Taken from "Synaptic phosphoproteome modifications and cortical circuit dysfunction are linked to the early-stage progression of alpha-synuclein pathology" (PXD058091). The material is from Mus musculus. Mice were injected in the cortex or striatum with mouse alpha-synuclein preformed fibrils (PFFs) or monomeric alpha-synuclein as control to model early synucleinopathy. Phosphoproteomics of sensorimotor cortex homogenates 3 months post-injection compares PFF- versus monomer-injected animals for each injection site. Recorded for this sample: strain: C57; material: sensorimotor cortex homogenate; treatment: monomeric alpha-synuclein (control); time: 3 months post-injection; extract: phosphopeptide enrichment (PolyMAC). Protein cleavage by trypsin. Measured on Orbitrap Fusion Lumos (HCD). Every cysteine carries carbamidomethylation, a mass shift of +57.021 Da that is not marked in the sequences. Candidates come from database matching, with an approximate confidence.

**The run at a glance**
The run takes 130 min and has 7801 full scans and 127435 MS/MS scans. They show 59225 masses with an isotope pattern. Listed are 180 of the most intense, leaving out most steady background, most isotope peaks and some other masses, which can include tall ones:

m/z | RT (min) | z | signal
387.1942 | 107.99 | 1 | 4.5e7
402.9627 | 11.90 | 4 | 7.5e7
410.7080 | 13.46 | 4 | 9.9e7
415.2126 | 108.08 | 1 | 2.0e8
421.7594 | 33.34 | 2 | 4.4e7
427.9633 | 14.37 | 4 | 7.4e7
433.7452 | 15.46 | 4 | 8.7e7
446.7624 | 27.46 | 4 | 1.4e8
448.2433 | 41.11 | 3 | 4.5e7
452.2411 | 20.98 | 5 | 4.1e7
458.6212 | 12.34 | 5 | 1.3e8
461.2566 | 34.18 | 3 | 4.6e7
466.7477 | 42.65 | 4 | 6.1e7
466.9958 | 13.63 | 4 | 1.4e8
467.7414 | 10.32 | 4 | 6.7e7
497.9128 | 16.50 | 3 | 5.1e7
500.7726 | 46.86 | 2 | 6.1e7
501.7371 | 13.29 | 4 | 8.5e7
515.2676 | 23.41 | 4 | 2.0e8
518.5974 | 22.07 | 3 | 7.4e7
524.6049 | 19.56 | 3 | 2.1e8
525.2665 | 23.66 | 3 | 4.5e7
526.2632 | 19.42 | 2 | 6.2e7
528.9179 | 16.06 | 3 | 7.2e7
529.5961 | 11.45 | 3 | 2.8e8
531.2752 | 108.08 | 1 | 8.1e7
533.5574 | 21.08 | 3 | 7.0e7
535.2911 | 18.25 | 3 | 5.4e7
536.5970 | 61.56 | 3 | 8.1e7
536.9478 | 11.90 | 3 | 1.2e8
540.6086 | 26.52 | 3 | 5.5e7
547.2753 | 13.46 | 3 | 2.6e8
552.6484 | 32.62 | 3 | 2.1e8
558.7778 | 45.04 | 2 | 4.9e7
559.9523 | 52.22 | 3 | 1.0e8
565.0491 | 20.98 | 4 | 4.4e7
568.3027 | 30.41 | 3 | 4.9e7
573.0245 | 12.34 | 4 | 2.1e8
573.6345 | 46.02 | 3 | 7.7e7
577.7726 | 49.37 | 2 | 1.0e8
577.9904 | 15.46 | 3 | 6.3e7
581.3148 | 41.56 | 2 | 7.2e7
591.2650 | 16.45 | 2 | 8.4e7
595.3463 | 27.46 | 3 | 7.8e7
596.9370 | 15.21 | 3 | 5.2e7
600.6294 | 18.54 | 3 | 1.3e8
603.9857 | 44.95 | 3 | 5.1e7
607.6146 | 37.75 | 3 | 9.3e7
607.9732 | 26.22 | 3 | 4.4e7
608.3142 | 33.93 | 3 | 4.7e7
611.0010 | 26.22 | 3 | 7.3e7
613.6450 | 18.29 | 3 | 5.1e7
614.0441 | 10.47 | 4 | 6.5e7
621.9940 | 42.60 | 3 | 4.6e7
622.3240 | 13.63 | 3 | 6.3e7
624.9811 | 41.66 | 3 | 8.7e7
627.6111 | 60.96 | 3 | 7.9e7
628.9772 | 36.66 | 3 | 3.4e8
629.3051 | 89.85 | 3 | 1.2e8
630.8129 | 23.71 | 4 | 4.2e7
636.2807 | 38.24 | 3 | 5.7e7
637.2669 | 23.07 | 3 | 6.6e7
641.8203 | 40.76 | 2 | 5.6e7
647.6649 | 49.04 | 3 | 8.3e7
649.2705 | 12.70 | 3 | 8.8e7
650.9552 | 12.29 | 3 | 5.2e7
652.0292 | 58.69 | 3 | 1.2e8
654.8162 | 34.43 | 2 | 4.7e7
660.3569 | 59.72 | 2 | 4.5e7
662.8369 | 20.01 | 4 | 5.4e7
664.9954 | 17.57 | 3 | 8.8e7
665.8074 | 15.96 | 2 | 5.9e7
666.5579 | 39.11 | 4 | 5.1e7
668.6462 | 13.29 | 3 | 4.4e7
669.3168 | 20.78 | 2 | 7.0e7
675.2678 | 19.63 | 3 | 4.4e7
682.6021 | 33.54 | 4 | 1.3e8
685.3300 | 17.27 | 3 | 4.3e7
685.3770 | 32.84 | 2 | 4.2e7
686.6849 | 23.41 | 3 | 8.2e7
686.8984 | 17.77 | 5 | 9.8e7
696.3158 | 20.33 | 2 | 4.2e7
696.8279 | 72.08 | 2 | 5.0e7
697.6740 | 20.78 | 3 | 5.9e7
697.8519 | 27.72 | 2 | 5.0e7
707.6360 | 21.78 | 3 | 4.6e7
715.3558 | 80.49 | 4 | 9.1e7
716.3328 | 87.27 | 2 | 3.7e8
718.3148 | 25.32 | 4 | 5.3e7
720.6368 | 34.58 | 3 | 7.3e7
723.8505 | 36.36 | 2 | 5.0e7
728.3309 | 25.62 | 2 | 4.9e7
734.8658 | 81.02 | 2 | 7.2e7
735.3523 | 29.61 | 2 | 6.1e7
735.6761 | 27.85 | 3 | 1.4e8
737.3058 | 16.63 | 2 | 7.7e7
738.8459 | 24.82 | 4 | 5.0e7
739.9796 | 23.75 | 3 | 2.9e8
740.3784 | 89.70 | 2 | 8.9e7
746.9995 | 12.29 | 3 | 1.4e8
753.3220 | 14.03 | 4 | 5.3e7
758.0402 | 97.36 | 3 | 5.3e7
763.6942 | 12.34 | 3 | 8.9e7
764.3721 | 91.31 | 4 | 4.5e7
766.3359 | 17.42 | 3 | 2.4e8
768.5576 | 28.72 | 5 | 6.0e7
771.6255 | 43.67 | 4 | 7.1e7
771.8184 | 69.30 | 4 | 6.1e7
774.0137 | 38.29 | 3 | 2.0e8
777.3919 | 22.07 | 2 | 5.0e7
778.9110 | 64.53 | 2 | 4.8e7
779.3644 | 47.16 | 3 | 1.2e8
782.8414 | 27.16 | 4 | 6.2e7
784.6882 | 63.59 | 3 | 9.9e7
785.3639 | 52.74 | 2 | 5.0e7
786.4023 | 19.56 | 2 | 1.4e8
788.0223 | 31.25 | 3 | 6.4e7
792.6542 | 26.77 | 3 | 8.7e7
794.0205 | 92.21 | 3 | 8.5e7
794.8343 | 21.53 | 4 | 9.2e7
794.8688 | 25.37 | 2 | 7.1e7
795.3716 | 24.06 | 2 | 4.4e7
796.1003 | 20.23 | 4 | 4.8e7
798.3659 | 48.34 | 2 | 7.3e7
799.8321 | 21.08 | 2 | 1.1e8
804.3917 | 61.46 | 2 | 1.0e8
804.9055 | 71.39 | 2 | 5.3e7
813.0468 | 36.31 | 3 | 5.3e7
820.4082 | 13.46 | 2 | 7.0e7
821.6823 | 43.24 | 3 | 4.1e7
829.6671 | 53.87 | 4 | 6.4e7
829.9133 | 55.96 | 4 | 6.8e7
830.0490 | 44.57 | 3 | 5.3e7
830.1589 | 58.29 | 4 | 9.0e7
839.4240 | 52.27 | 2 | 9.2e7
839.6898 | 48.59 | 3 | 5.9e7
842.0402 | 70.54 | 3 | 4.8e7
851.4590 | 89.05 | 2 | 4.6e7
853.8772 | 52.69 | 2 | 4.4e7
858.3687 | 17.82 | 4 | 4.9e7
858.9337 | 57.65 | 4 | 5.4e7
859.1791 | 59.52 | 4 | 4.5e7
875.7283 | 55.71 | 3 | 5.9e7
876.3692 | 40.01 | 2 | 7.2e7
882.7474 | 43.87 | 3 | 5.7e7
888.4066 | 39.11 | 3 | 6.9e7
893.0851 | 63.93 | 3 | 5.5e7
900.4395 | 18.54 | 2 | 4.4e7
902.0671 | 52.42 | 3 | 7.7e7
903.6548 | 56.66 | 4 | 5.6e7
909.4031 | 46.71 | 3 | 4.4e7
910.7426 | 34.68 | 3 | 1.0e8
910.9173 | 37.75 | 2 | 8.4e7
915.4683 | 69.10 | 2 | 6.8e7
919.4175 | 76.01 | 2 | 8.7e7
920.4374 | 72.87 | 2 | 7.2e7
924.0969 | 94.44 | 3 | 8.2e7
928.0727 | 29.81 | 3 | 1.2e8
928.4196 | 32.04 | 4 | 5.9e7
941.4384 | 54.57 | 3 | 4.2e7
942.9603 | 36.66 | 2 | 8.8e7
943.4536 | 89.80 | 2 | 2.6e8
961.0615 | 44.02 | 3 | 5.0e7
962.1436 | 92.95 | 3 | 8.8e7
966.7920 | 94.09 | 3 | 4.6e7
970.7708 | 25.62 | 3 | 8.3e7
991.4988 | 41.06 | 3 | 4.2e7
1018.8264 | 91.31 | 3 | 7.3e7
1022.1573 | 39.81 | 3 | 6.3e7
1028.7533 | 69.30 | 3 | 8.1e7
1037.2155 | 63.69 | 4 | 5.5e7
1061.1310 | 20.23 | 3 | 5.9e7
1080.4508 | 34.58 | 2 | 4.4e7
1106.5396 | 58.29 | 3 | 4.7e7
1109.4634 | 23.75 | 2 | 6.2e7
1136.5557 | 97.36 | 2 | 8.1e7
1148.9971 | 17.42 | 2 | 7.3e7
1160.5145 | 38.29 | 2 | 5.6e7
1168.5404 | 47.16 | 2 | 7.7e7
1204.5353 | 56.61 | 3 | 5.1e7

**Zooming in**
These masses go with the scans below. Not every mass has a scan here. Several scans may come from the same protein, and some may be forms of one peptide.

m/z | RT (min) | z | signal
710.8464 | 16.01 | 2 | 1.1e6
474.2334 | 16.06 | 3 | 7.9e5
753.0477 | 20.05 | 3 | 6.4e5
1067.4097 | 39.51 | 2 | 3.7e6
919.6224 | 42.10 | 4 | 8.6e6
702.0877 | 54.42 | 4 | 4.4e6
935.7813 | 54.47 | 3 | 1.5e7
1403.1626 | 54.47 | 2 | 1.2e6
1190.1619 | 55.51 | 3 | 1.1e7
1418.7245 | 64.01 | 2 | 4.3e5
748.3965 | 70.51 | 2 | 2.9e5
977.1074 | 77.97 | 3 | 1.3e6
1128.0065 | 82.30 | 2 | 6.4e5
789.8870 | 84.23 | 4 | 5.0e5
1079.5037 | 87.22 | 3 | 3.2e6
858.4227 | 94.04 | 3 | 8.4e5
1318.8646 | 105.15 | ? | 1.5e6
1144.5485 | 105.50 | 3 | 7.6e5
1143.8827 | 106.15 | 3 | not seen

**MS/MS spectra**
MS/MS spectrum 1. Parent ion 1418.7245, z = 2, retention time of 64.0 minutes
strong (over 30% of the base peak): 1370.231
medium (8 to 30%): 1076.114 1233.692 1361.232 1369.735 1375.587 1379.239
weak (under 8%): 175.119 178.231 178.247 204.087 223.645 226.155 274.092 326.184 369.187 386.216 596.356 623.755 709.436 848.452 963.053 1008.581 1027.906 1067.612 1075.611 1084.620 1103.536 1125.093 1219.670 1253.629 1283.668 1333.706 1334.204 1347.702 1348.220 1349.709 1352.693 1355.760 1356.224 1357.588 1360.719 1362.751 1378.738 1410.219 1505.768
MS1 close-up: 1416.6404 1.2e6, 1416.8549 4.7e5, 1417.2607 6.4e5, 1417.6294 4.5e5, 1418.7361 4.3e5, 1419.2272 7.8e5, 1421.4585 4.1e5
Call: TAEGTEPKPQGAIRS[Phospho]PQGLELPLPNR, probability 80%; else T[Phospho]AEGTEPKPQGAIRSPQGLELPLPNR, probability 5%
Source protein: Ankyrin-2 (Ank2, Q8C8R3)
Labelled peaks (best match): 175.119 y1, 369.187 y3-NH3, 386.216 y3, 596.356 y5, 709.436 y6, 963.053 y18-H3PO4++, 1008.581 y9, 1075.611 y20-H3PO4++, 1076.114 y20-H3PO4++ 13C, 1233.692 y11, 1283.668 y24-H3PO4++, 1369.735 p-H3PO4++, 1410.219 p-NH3++, 1505.768 b15-H3PO4

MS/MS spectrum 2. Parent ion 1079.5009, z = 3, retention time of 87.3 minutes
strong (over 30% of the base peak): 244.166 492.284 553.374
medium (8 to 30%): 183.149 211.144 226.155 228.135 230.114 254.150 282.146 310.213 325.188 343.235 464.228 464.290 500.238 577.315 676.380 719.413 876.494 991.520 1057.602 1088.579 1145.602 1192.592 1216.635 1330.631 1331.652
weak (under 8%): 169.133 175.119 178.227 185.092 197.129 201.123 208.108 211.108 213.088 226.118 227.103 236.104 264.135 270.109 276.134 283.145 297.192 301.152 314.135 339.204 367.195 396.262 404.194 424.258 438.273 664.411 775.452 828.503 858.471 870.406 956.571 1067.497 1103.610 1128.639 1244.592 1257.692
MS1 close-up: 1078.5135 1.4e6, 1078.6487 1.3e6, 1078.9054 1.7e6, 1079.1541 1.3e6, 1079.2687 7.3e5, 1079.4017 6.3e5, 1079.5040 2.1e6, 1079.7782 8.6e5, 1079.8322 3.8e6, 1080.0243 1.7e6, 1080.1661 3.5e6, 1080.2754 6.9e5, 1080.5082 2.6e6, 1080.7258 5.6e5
Call: VQPPSPLPSSIDSNS[Phospho]S[Phospho]PEEATQFQPIVPK, probability 40%; else VQPPSPLPSSIDS[Phospho]NSS[Phospho]PEEATQFQPIVPK, probability 25%; else VQPPSPLPSSIDS[Phospho]NS[Phospho]SPEEATQFQPIVPK, probability 5%; else VQPPSPLPS[Phospho]SIDSNSS[Phospho]PEEATQFQPIVPK, probability 5%
Source protein: Ankyrin-2 (Ank2, Q8C8R3), if the peptide is right
Labelled peaks (best match): 211.108 b2-NH3, 226.155 y2-H2O, 228.135 b2, 244.166 y2, 264.135 int. PPS-H2O, 282.146 int. PPS, 297.192 a3, 301.152 int. ATQ, 310.213 int. PIV, 325.188 b3, 339.204 int. QPI, 343.235 y3, 404.194 int. QFQ, 438.273 int. QPIV, 492.284 int. PPSPL, 500.238 int. PSSID, 553.374 y5, 664.411 y6-NH3, 719.413 b7, 828.503 y7, 956.571 y8, 1057.602 y9, 1103.610 b11, 1128.639 y10, 1257.692 y11

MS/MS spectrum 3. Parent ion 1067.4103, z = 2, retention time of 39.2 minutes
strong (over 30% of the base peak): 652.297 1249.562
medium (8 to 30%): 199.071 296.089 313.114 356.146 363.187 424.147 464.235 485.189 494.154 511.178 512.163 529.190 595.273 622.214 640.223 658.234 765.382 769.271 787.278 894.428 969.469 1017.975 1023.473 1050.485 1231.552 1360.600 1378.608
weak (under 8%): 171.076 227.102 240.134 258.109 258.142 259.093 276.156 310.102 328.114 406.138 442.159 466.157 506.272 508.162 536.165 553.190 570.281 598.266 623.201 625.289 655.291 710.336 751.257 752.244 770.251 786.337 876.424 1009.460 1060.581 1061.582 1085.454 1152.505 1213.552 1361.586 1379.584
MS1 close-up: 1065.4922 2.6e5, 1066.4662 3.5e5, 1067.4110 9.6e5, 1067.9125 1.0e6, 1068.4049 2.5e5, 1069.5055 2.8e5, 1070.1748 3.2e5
Call: ES[Phospho]ESDQEPEEEIGMTSEK, probability 50%; else ESES[Phospho]DQEPEEEIGMTSEK, probability 50%
Source protein: Ankyrin-2 (Ank2, Q8C8R3)
Labelled peaks (best match): 199.071 b2-H3PO4, 227.102 int. EP, 258.109 int. QE, 258.142 y2-H2O, 259.093 int. EE, 276.156 y2, 328.114 b3-H3PO4, 356.146 int. EPE, 363.187 y3, 464.235 y4, 485.189 int. EPEE, 595.273 y5, 625.289 y11++, 652.297 y6, 655.291 int. PEEEIG, 658.234 b6-H3PO4, 765.382 y7, 787.278 b7-H3PO4, 894.428 y8, 1023.473 y9, 1152.505 y10, 1231.552 y11-H2O, 1249.562 y11, 1360.600 y12-H2O, 1361.586 y12-NH3, 1378.608 y12

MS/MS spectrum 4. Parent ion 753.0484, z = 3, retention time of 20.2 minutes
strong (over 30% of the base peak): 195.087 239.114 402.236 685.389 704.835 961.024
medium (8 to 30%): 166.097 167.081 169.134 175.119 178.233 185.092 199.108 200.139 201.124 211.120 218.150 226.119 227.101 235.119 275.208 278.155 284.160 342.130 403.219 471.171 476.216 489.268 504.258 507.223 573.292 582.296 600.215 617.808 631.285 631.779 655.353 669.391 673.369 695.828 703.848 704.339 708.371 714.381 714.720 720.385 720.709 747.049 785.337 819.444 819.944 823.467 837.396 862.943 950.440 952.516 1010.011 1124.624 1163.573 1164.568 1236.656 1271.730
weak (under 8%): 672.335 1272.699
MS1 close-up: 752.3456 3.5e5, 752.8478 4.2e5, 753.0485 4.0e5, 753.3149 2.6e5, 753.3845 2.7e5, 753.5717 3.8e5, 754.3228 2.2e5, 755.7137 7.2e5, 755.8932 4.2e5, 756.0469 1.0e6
Call: HTPVSPSSKNEKLS[Phospho]PVSPSAK, probability 90%
Source protein: Ankyrin-2 (Ank2, Q8C8R3)
Labelled peaks: 200.139 y2-H2O, 201.124 y2-NH3, 211.120 a2, 218.150 y2, 239.114 b2, 284.160 int. PVS, 402.236 y4, 489.268 y5, 504.258 b5-H2O, 685.389 y7, 720.385 p-H3PO4+++, 747.049 p-H2O+++, 819.444 y16-H3PO4++, 819.944 y16-H3PO4++ 13C, 961.024 y19-H3PO4++, 1010.011 y19++, 1124.624 y11-H3PO4, 1164.568 b11

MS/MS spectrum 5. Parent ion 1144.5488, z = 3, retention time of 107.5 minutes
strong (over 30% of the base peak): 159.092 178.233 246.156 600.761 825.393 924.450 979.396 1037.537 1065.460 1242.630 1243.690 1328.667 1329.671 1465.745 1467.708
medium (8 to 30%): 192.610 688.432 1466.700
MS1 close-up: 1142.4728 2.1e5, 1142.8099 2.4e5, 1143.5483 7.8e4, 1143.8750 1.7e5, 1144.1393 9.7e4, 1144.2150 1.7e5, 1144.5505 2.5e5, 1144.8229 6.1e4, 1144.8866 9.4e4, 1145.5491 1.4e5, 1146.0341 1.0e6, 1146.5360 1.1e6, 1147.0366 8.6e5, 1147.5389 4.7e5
Call: LSWGTENLDNVALSSS[Phospho]PIHSGFLVSFMVDAR picked at isotope +2, probability 35%; else LSWGTENLDNVALSS[Phospho]SPIHSGFLVSFMVDAR picked at isotope +2, probability 10%; else LSWGTENLDNVALS[Phospho]SSPIHSGFLVSFMVDAR picked at isotope +2, probability 10%
Source protein: Ankyrin-2 (Ank2, Q8C8R3), if the peptide is right
Labelled peaks (best match): 159.092 imm W, 246.156 y2, 825.393 y7, 924.450 y8, 1037.537 y9, 1328.667 y12, 1329.671 y25-H3PO4++, 1465.745 y13

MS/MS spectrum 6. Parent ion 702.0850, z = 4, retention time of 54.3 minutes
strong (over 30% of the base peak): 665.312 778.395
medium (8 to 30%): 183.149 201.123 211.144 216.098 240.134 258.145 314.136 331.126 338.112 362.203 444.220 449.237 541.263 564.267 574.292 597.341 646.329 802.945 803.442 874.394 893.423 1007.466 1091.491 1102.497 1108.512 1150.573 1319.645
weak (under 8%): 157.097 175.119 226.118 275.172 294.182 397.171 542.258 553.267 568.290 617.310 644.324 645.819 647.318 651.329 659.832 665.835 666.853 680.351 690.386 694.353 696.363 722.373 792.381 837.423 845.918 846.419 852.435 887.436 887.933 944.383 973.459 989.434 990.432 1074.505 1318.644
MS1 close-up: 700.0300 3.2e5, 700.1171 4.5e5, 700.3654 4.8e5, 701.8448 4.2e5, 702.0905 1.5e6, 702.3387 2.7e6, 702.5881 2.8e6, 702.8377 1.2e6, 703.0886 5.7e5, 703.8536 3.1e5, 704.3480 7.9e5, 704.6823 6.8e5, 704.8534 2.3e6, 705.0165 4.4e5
Call: VGT[Phospho]PTDIHSEKELPITNDITDSSQK, probability 90%
Source protein: Ankyrin-2 (Ank2, Q8C8R3)
Labelled peaks: 157.097 b2, 183.149 int. LP-CO, 211.144 int. LP, 216.098 int. TN, 240.134 b3-H3PO4, 258.145 y2-NH3, 275.172 y2, 314.136 int. PTD, 331.126 int. TND, 338.112 b3, 362.203 y3, 449.237 y4, 541.263 int. PITND, 553.267 b6-H3PO4, 564.267 y5, 574.292 b11-H3PO4++, 659.832 y12++, 665.312 y6, 778.395 y7, 893.423 y8, 990.432 y9-NH3, 1007.466 y9, 1091.491 y10-NH3, 1108.512 y10, 1318.644 y12, 1319.645 y12 13C

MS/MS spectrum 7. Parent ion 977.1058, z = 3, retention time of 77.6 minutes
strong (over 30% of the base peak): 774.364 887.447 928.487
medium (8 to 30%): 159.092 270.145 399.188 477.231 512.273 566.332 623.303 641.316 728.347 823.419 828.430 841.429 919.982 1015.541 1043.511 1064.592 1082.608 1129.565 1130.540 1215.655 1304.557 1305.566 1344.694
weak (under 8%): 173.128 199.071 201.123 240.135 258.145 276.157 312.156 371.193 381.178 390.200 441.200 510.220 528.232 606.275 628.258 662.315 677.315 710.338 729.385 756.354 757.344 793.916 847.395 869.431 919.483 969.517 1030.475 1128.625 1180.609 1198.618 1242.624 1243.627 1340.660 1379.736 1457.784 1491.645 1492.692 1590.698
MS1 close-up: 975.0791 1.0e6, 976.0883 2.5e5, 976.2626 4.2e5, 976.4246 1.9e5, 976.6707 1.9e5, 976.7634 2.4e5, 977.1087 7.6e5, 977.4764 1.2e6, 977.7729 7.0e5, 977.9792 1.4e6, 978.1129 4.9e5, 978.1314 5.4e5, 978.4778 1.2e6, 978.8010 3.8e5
Call: SSQSERELEEEWVIVS[Phospho]DEEIQEAK, probability 60%
Source protein: Ankyrin-2 (Ank2, Q8C8R3), if the peptide is right
Labelled peaks: 159.092 imm W, 201.123 y2-NH3, 1030.475 y9-H3PO4, 1242.624 y11-H3PO4, 1243.627 y11-H3PO4 13C, 1304.557 b11, 1305.566 y21-NH3++

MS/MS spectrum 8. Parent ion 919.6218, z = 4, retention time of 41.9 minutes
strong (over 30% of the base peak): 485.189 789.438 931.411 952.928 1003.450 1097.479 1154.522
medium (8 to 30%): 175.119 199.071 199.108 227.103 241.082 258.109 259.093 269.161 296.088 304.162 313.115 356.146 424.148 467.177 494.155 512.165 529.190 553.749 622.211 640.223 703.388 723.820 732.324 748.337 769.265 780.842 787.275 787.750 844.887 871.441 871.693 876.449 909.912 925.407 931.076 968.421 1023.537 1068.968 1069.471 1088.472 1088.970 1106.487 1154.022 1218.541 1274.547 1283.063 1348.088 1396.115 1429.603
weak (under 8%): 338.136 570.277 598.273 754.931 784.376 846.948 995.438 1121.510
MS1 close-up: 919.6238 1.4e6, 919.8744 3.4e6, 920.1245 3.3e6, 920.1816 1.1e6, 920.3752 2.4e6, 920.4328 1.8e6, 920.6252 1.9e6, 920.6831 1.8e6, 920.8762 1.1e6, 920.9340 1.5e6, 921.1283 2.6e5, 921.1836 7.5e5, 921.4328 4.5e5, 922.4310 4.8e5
Call: ES[Phospho]ESDQEPEEEIGMTSEKNPQDEQERMEER, probability 55%; else ESES[Phospho]DQEPEEEIGMTSEKNPQDEQERMEER, probability 40%
Source protein: a variant or close relative of Ankyrin-2 (Ank2, Q8C8R3)
Labelled peaks (best match): 175.119 y1, 199.071 b2-H3PO4, 199.108 int. EP-CO, 227.103 int. EP, 241.082 int. EE-H2O, 258.109 int. QE, 259.093 int. EE, 304.162 y2, 338.136 int. EPE-H2O, 356.146 int. EPE, 485.189 int. EPEE, 553.749 y8++, 598.273 int. PEEEI, 723.820 y11++, 780.842 y12++, 787.275 b7-H3PO4, 844.887 y13++, 931.076 y23+++, 931.411 y23+++ 13C, 952.928 y15++, 1003.450 y16++, 1068.968 y17++, 1069.471 y17++ 13C, 1088.472 y8-H2O, 1088.970 y18-NH3++, 1097.479 y18++, 1106.487 y8, 1154.022 y19++, 1154.522 y19++ 13C, 1218.541 y20++, 1274.547 y21-NH3++, 1283.063 y21++, 1396.115 y23++, 1429.603 y11-NH3

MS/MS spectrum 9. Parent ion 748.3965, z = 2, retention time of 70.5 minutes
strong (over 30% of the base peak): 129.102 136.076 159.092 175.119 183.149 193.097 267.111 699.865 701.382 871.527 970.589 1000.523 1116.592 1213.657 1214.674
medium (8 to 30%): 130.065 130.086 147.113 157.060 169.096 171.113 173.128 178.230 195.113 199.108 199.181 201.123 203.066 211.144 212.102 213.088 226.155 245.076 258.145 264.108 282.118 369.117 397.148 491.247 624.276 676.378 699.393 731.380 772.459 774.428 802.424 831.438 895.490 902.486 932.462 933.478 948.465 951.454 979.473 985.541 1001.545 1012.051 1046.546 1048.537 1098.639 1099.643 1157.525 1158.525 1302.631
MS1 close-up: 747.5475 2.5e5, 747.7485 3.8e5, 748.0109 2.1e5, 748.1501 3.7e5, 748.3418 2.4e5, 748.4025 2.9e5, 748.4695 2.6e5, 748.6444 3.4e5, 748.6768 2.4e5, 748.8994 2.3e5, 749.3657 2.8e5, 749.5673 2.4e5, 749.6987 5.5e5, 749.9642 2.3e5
Call: SGHDQ[Deamidated]VVELLLER, probability 85%; else SGHDQVVELLLER picked at isotope +1, probability 10%
Source protein: Ankyrin-2 (Ank2, Q8C8R3)
Labelled peaks (best match): 175.119 y1, 264.108 b3-H2O, 282.118 b3, 397.148 b4, 676.378 y11++, 772.459 y6, 871.527 y7, 970.589 y8, 1099.643 y9, 1214.674 y10

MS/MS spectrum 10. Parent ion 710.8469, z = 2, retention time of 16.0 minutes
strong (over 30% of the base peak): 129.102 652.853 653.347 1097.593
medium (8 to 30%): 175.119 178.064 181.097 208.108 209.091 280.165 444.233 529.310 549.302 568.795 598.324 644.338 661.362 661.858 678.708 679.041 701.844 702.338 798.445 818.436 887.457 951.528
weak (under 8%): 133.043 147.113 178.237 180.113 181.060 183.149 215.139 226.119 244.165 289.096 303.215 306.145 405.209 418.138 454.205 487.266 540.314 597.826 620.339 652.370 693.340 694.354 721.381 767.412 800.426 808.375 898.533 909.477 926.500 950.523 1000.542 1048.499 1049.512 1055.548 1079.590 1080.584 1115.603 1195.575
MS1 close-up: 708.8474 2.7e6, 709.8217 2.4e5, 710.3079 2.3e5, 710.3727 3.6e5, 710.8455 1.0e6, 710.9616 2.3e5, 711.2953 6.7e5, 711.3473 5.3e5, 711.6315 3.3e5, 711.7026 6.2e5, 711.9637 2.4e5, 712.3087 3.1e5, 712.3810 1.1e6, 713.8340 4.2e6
Call: QPPIS[Phospho]PTSKTER, probability 99%
Source protein: Ankyrin-2 (Ank2, Q8C8R3)
Labelled peaks: 175.119 y1, 208.108 b2-H2O, 209.091 b2-NH3, 226.119 b2, 306.145 b3-NH3, 405.209 y3, 444.233 y8-H3PO4++, 549.302 y10-H3PO4++, 597.826 y11-H3PO4++, 598.324 y11-H3PO4++ 13C, 620.339 y5, 661.858 p-H3PO4++, 701.844 p-H2O++, 702.338 p-NH3++, 721.381 y6, 800.426 y7-H2O, 818.436 y7, 887.457 y8-H3PO4, 1000.542 y9-H3PO4, 1097.593 y10-H3PO4, 1195.575 y10

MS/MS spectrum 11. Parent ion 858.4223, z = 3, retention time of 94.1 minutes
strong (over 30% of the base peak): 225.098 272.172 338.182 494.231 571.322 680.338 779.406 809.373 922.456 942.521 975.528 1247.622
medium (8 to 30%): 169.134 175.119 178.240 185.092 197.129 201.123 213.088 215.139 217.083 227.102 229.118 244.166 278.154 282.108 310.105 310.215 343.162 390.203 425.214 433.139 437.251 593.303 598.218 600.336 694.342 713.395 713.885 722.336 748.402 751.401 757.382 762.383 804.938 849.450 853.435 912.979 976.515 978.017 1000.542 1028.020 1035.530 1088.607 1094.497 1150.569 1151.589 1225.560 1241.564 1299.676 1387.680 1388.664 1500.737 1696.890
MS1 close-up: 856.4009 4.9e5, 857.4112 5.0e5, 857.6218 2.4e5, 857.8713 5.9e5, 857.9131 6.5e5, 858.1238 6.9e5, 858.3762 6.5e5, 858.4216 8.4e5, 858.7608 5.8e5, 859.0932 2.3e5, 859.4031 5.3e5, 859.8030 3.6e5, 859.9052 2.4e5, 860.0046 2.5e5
Call: SHLVNEVPVLAS[Phospho]PDLLSEVSEMK, probability 99%
Source protein: Ankyrin-2 (Ank2, Q8C8R3)
Labelled peaks: 169.134 int. VP-CO, 185.092 int. PD-CO, 197.129 int. VP, 201.123 int. LS, 213.088 int. PD, 217.083 int. SE, 225.098 b2, 229.118 int. EV, 278.154 y2, 310.215 int. PVL, 338.182 b3, 343.162 int. VNE, 390.203 b7++, 437.251 b4, 494.231 y4, 571.322 b11-H2O++, 593.303 y5, 680.338 b6, 694.342 y13-H3PO4++, 722.336 y6, 762.383 b7-NH3, 779.406 b7, 809.373 y7, 922.456 y8, 975.528 b9, 1035.530 y9, 1088.607 b10, 1150.569 y10, 1247.622 y11, 1387.680 y13-H3PO4, 1696.890 y16-H3PO4

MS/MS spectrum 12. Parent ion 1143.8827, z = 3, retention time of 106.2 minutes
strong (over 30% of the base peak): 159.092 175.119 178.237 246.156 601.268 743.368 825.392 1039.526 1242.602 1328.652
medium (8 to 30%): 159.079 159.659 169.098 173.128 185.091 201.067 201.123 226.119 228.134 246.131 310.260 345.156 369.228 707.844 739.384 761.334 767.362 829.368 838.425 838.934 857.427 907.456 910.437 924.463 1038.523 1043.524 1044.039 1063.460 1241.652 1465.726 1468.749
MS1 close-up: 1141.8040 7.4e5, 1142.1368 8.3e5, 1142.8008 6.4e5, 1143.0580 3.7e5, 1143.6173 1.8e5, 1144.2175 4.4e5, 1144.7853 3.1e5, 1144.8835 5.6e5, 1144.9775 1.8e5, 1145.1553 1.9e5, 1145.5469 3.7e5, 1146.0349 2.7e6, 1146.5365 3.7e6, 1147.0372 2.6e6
Call: LSWGTENLDNVALSSS[Phospho]PIHSGFLVSFMVDAR, probability 50%; else LSWGTENLDNVALSS[Phospho]SPIHSGFLVSFMVDAR, probability 15%; else LSWGTENLDNVALS[Phospho]SSPIHSGFLVSFMVDAR, probability 15%; else LSWGT[Phospho]ENLDNVALSSSPIHSGFLVSFMVDAR, probability 5%
Source protein: Ankyrin-2 (Ank2, Q8C8R3)
Labelled peaks (best match): 159.092 imm W, 173.128 a2, 175.119 y1, 201.123 b2, 246.156 y2, 345.156 int. WGT, 825.392 y7, 924.463 y8, 1465.726 y13

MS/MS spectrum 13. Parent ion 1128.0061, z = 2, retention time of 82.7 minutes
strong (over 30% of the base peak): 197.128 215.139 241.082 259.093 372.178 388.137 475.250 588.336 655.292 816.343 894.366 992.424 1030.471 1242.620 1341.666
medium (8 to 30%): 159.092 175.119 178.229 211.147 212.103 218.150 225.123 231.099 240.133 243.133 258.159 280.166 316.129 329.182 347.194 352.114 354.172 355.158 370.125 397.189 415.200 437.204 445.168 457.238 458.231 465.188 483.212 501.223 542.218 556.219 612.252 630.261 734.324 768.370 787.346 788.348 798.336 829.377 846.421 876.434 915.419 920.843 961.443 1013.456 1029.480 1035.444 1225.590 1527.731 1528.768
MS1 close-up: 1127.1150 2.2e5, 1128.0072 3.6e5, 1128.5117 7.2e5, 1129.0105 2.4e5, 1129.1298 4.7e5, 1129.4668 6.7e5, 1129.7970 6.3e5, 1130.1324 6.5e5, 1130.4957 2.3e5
Call: ELEEEWVIVS[Phospho]DEEIQEAK, probability 99%
Source protein: Ankyrin-2 (Ank2, Q8C8R3)
Labelled peaks: 159.092 imm W, 215.139 a2, 218.150 y2, 225.123 b2-H2O, 231.099 int. EE-CO, 241.082 int. EE-H2O, 243.133 b2, 259.093 int. EE, 316.129 int. EW, 329.182 y3-H2O, 347.194 y3, 354.172 b3-H2O, 370.125 int. EEE-H2O, 372.178 b3, 388.137 int. EEE, 397.189 int. EWV-H2O, 415.200 int. EWV, 457.238 y4-H2O, 458.231 y4-NH3, 475.250 y4, 483.212 b4-H2O, 501.223 b4, 556.219 y9-NH3++, 588.336 y5, 612.252 b5-H2O, 630.261 b5, 788.348 a6, 798.336 b6-H2O, 816.343 b6, 846.421 y7, 915.419 b7, 961.443 y8, 1030.471 y9-H3PO4, 1242.620 y11-H3PO4, 1341.666 y12-H3PO4

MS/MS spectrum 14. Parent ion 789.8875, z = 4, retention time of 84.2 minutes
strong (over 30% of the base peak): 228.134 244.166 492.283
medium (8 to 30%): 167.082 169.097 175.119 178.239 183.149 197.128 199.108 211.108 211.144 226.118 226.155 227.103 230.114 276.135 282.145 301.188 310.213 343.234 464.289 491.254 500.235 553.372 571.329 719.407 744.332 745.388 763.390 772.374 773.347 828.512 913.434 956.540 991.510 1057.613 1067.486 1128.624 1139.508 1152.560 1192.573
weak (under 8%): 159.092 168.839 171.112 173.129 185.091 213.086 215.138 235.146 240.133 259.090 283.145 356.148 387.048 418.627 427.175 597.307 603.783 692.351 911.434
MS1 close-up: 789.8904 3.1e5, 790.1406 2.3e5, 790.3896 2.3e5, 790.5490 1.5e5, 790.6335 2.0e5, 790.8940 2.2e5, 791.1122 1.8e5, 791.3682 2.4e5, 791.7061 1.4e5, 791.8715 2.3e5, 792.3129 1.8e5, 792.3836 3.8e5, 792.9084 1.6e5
Call: VQPPSPLPSSIDSNSS[Phospho]PEEATQFQPIVPK, probability 40%; else VQPPSPLPSS[Phospho]IDSNSSPEEATQFQPIVPK, probability 10%; else VQPPSPLPSSIDSNS[Phospho]SPEEATQFQPIVPK, probability 10%; else VQPPSPLPSSIDS[Phospho]NSSPEEATQFQPIVPK, probability 10%
Source protein: Ankyrin-2 (Ank2, Q8C8R3), if the peptide is right
Labelled peaks (best match): 211.108 b2-NH3, 226.155 y2-H2O, 228.134 b2, 244.166 y2, 282.145 int. PPS, 310.213 int. PIV, 343.234 y3, 356.148 int. PEE, 491.254 b5-H2O, 492.283 int. PPSPL, 500.235 int. PSSID, 553.372 y5, 719.407 b7, 828.512 y7, 956.540 y8, 1057.613 y9, 1128.624 y10

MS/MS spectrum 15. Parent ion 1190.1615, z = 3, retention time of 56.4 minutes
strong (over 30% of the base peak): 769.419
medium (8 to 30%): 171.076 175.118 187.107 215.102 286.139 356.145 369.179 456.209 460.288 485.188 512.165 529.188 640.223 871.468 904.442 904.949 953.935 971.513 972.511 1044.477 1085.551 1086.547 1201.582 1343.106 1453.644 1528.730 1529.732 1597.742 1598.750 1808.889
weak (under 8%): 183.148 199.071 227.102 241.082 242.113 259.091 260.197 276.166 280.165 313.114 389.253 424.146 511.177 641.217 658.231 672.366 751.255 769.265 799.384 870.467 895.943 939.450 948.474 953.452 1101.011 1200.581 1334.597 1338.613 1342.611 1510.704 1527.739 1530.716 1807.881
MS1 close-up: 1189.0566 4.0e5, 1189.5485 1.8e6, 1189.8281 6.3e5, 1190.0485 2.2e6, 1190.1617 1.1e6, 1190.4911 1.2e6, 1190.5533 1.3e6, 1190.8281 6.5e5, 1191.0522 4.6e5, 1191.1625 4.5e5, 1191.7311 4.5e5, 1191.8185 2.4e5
Call: ES[Phospho]ESDQEPEEEIGMTSEKNDETESTETSVLK picked at isotope +1, probability 15%; else ESES[Phospho]DQEPEEEIGMTSEKNDETESTETSVLK picked at isotope +1, probability 10%; else ESESDQEPEEEIGMTS[Phospho]EKNDETESTETSVLK picked at isotope +1, probability 10%; else ESESDQEPEEEIGMT[Phospho]SEKNDETESTETSVLK picked at isotope +1, probability 5%
Source protein: Ankyrin-2 (Ank2, Q8C8R3), if the peptide is right
Labelled peaks (best match): 199.071 b2-H3PO4, 260.197 y2, 658.231 b6-H3PO4, 1338.613 y12

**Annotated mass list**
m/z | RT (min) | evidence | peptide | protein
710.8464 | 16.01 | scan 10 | QPPIS[Phospho]PTSKTER | Ank2
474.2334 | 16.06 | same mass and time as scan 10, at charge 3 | QPPIS[Phospho]PTSKTER | Ank2
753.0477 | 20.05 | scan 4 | HTPVSPSSKNEKLS[Phospho]PVSPSAK | Ank2
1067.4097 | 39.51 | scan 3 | ES[Phospho]ESDQEPEEEIGMTSEK (site uncertain) | Ank2
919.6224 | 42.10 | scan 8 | ES[Phospho]ESDQEPEEEIGMTSEKNPQDEQERMEER (site uncertain) | a variant or close relative of Ank2
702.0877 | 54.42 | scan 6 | VGT[Phospho]PTDIHSEKELPITNDITDSSQK | Ank2
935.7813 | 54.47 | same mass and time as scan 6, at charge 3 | VGT[Phospho]PTDIHSEKELPITNDITDSSQK | Ank2
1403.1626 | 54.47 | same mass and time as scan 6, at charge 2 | VGT[Phospho]PTDIHSEKELPITNDITDSSQK | Ank2
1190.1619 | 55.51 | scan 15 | ES[Phospho]ESDQEPEEEIGMTSEKNDETESTETSVLK picked at isotope +1 (only a guess) | Ank2, if the peptide is right
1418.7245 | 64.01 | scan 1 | TAEGTEPKPQGAIRS[Phospho]PQGLELPLPNR (site uncertain) | Ank2
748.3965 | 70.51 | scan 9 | SGHDQ[Deamidated]VVELLLER | Ank2
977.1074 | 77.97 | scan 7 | SSQSERELEEEWVIVS[Phospho]DEEIQEAK (uncertain) | Ank2, if the peptide is right
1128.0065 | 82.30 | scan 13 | ELEEEWVIVS[Phospho]DEEIQEAK | Ank2
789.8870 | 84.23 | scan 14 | VQPPSPLPSSIDSNSS[Phospho]PEEATQFQPIVPK (only a guess) | Ank2, if the peptide is right
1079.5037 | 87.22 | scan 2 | VQPPSPLPSSIDSNS[Phospho]S[Phospho]PEEATQFQPIVPK (only a guess) | Ank2, if the peptide is right
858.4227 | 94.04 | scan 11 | SHLVNEVPVLAS[Phospho]PDLLSEVSEMK | Ank2
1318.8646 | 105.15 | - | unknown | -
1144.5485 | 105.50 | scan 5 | LSWGTENLDNVALSSS[Phospho]PIHSGFLVSFMVDAR picked at isotope +2 (only a guess) | Ank2, if the peptide is right
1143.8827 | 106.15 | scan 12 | LSWGTENLDNVALSSS[Phospho]PIHSGFLVSFMVDAR (site uncertain) | Ank2

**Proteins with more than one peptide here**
- Scans 1, 3, 4, 6, 8, 9, 10, 11, 12 and 13: 10 peptides of Ankyrin-2 (Ank2, Q8C8R3) or of its close relatives. Scans 2, 5, 7, 14 and 15 may belong here too.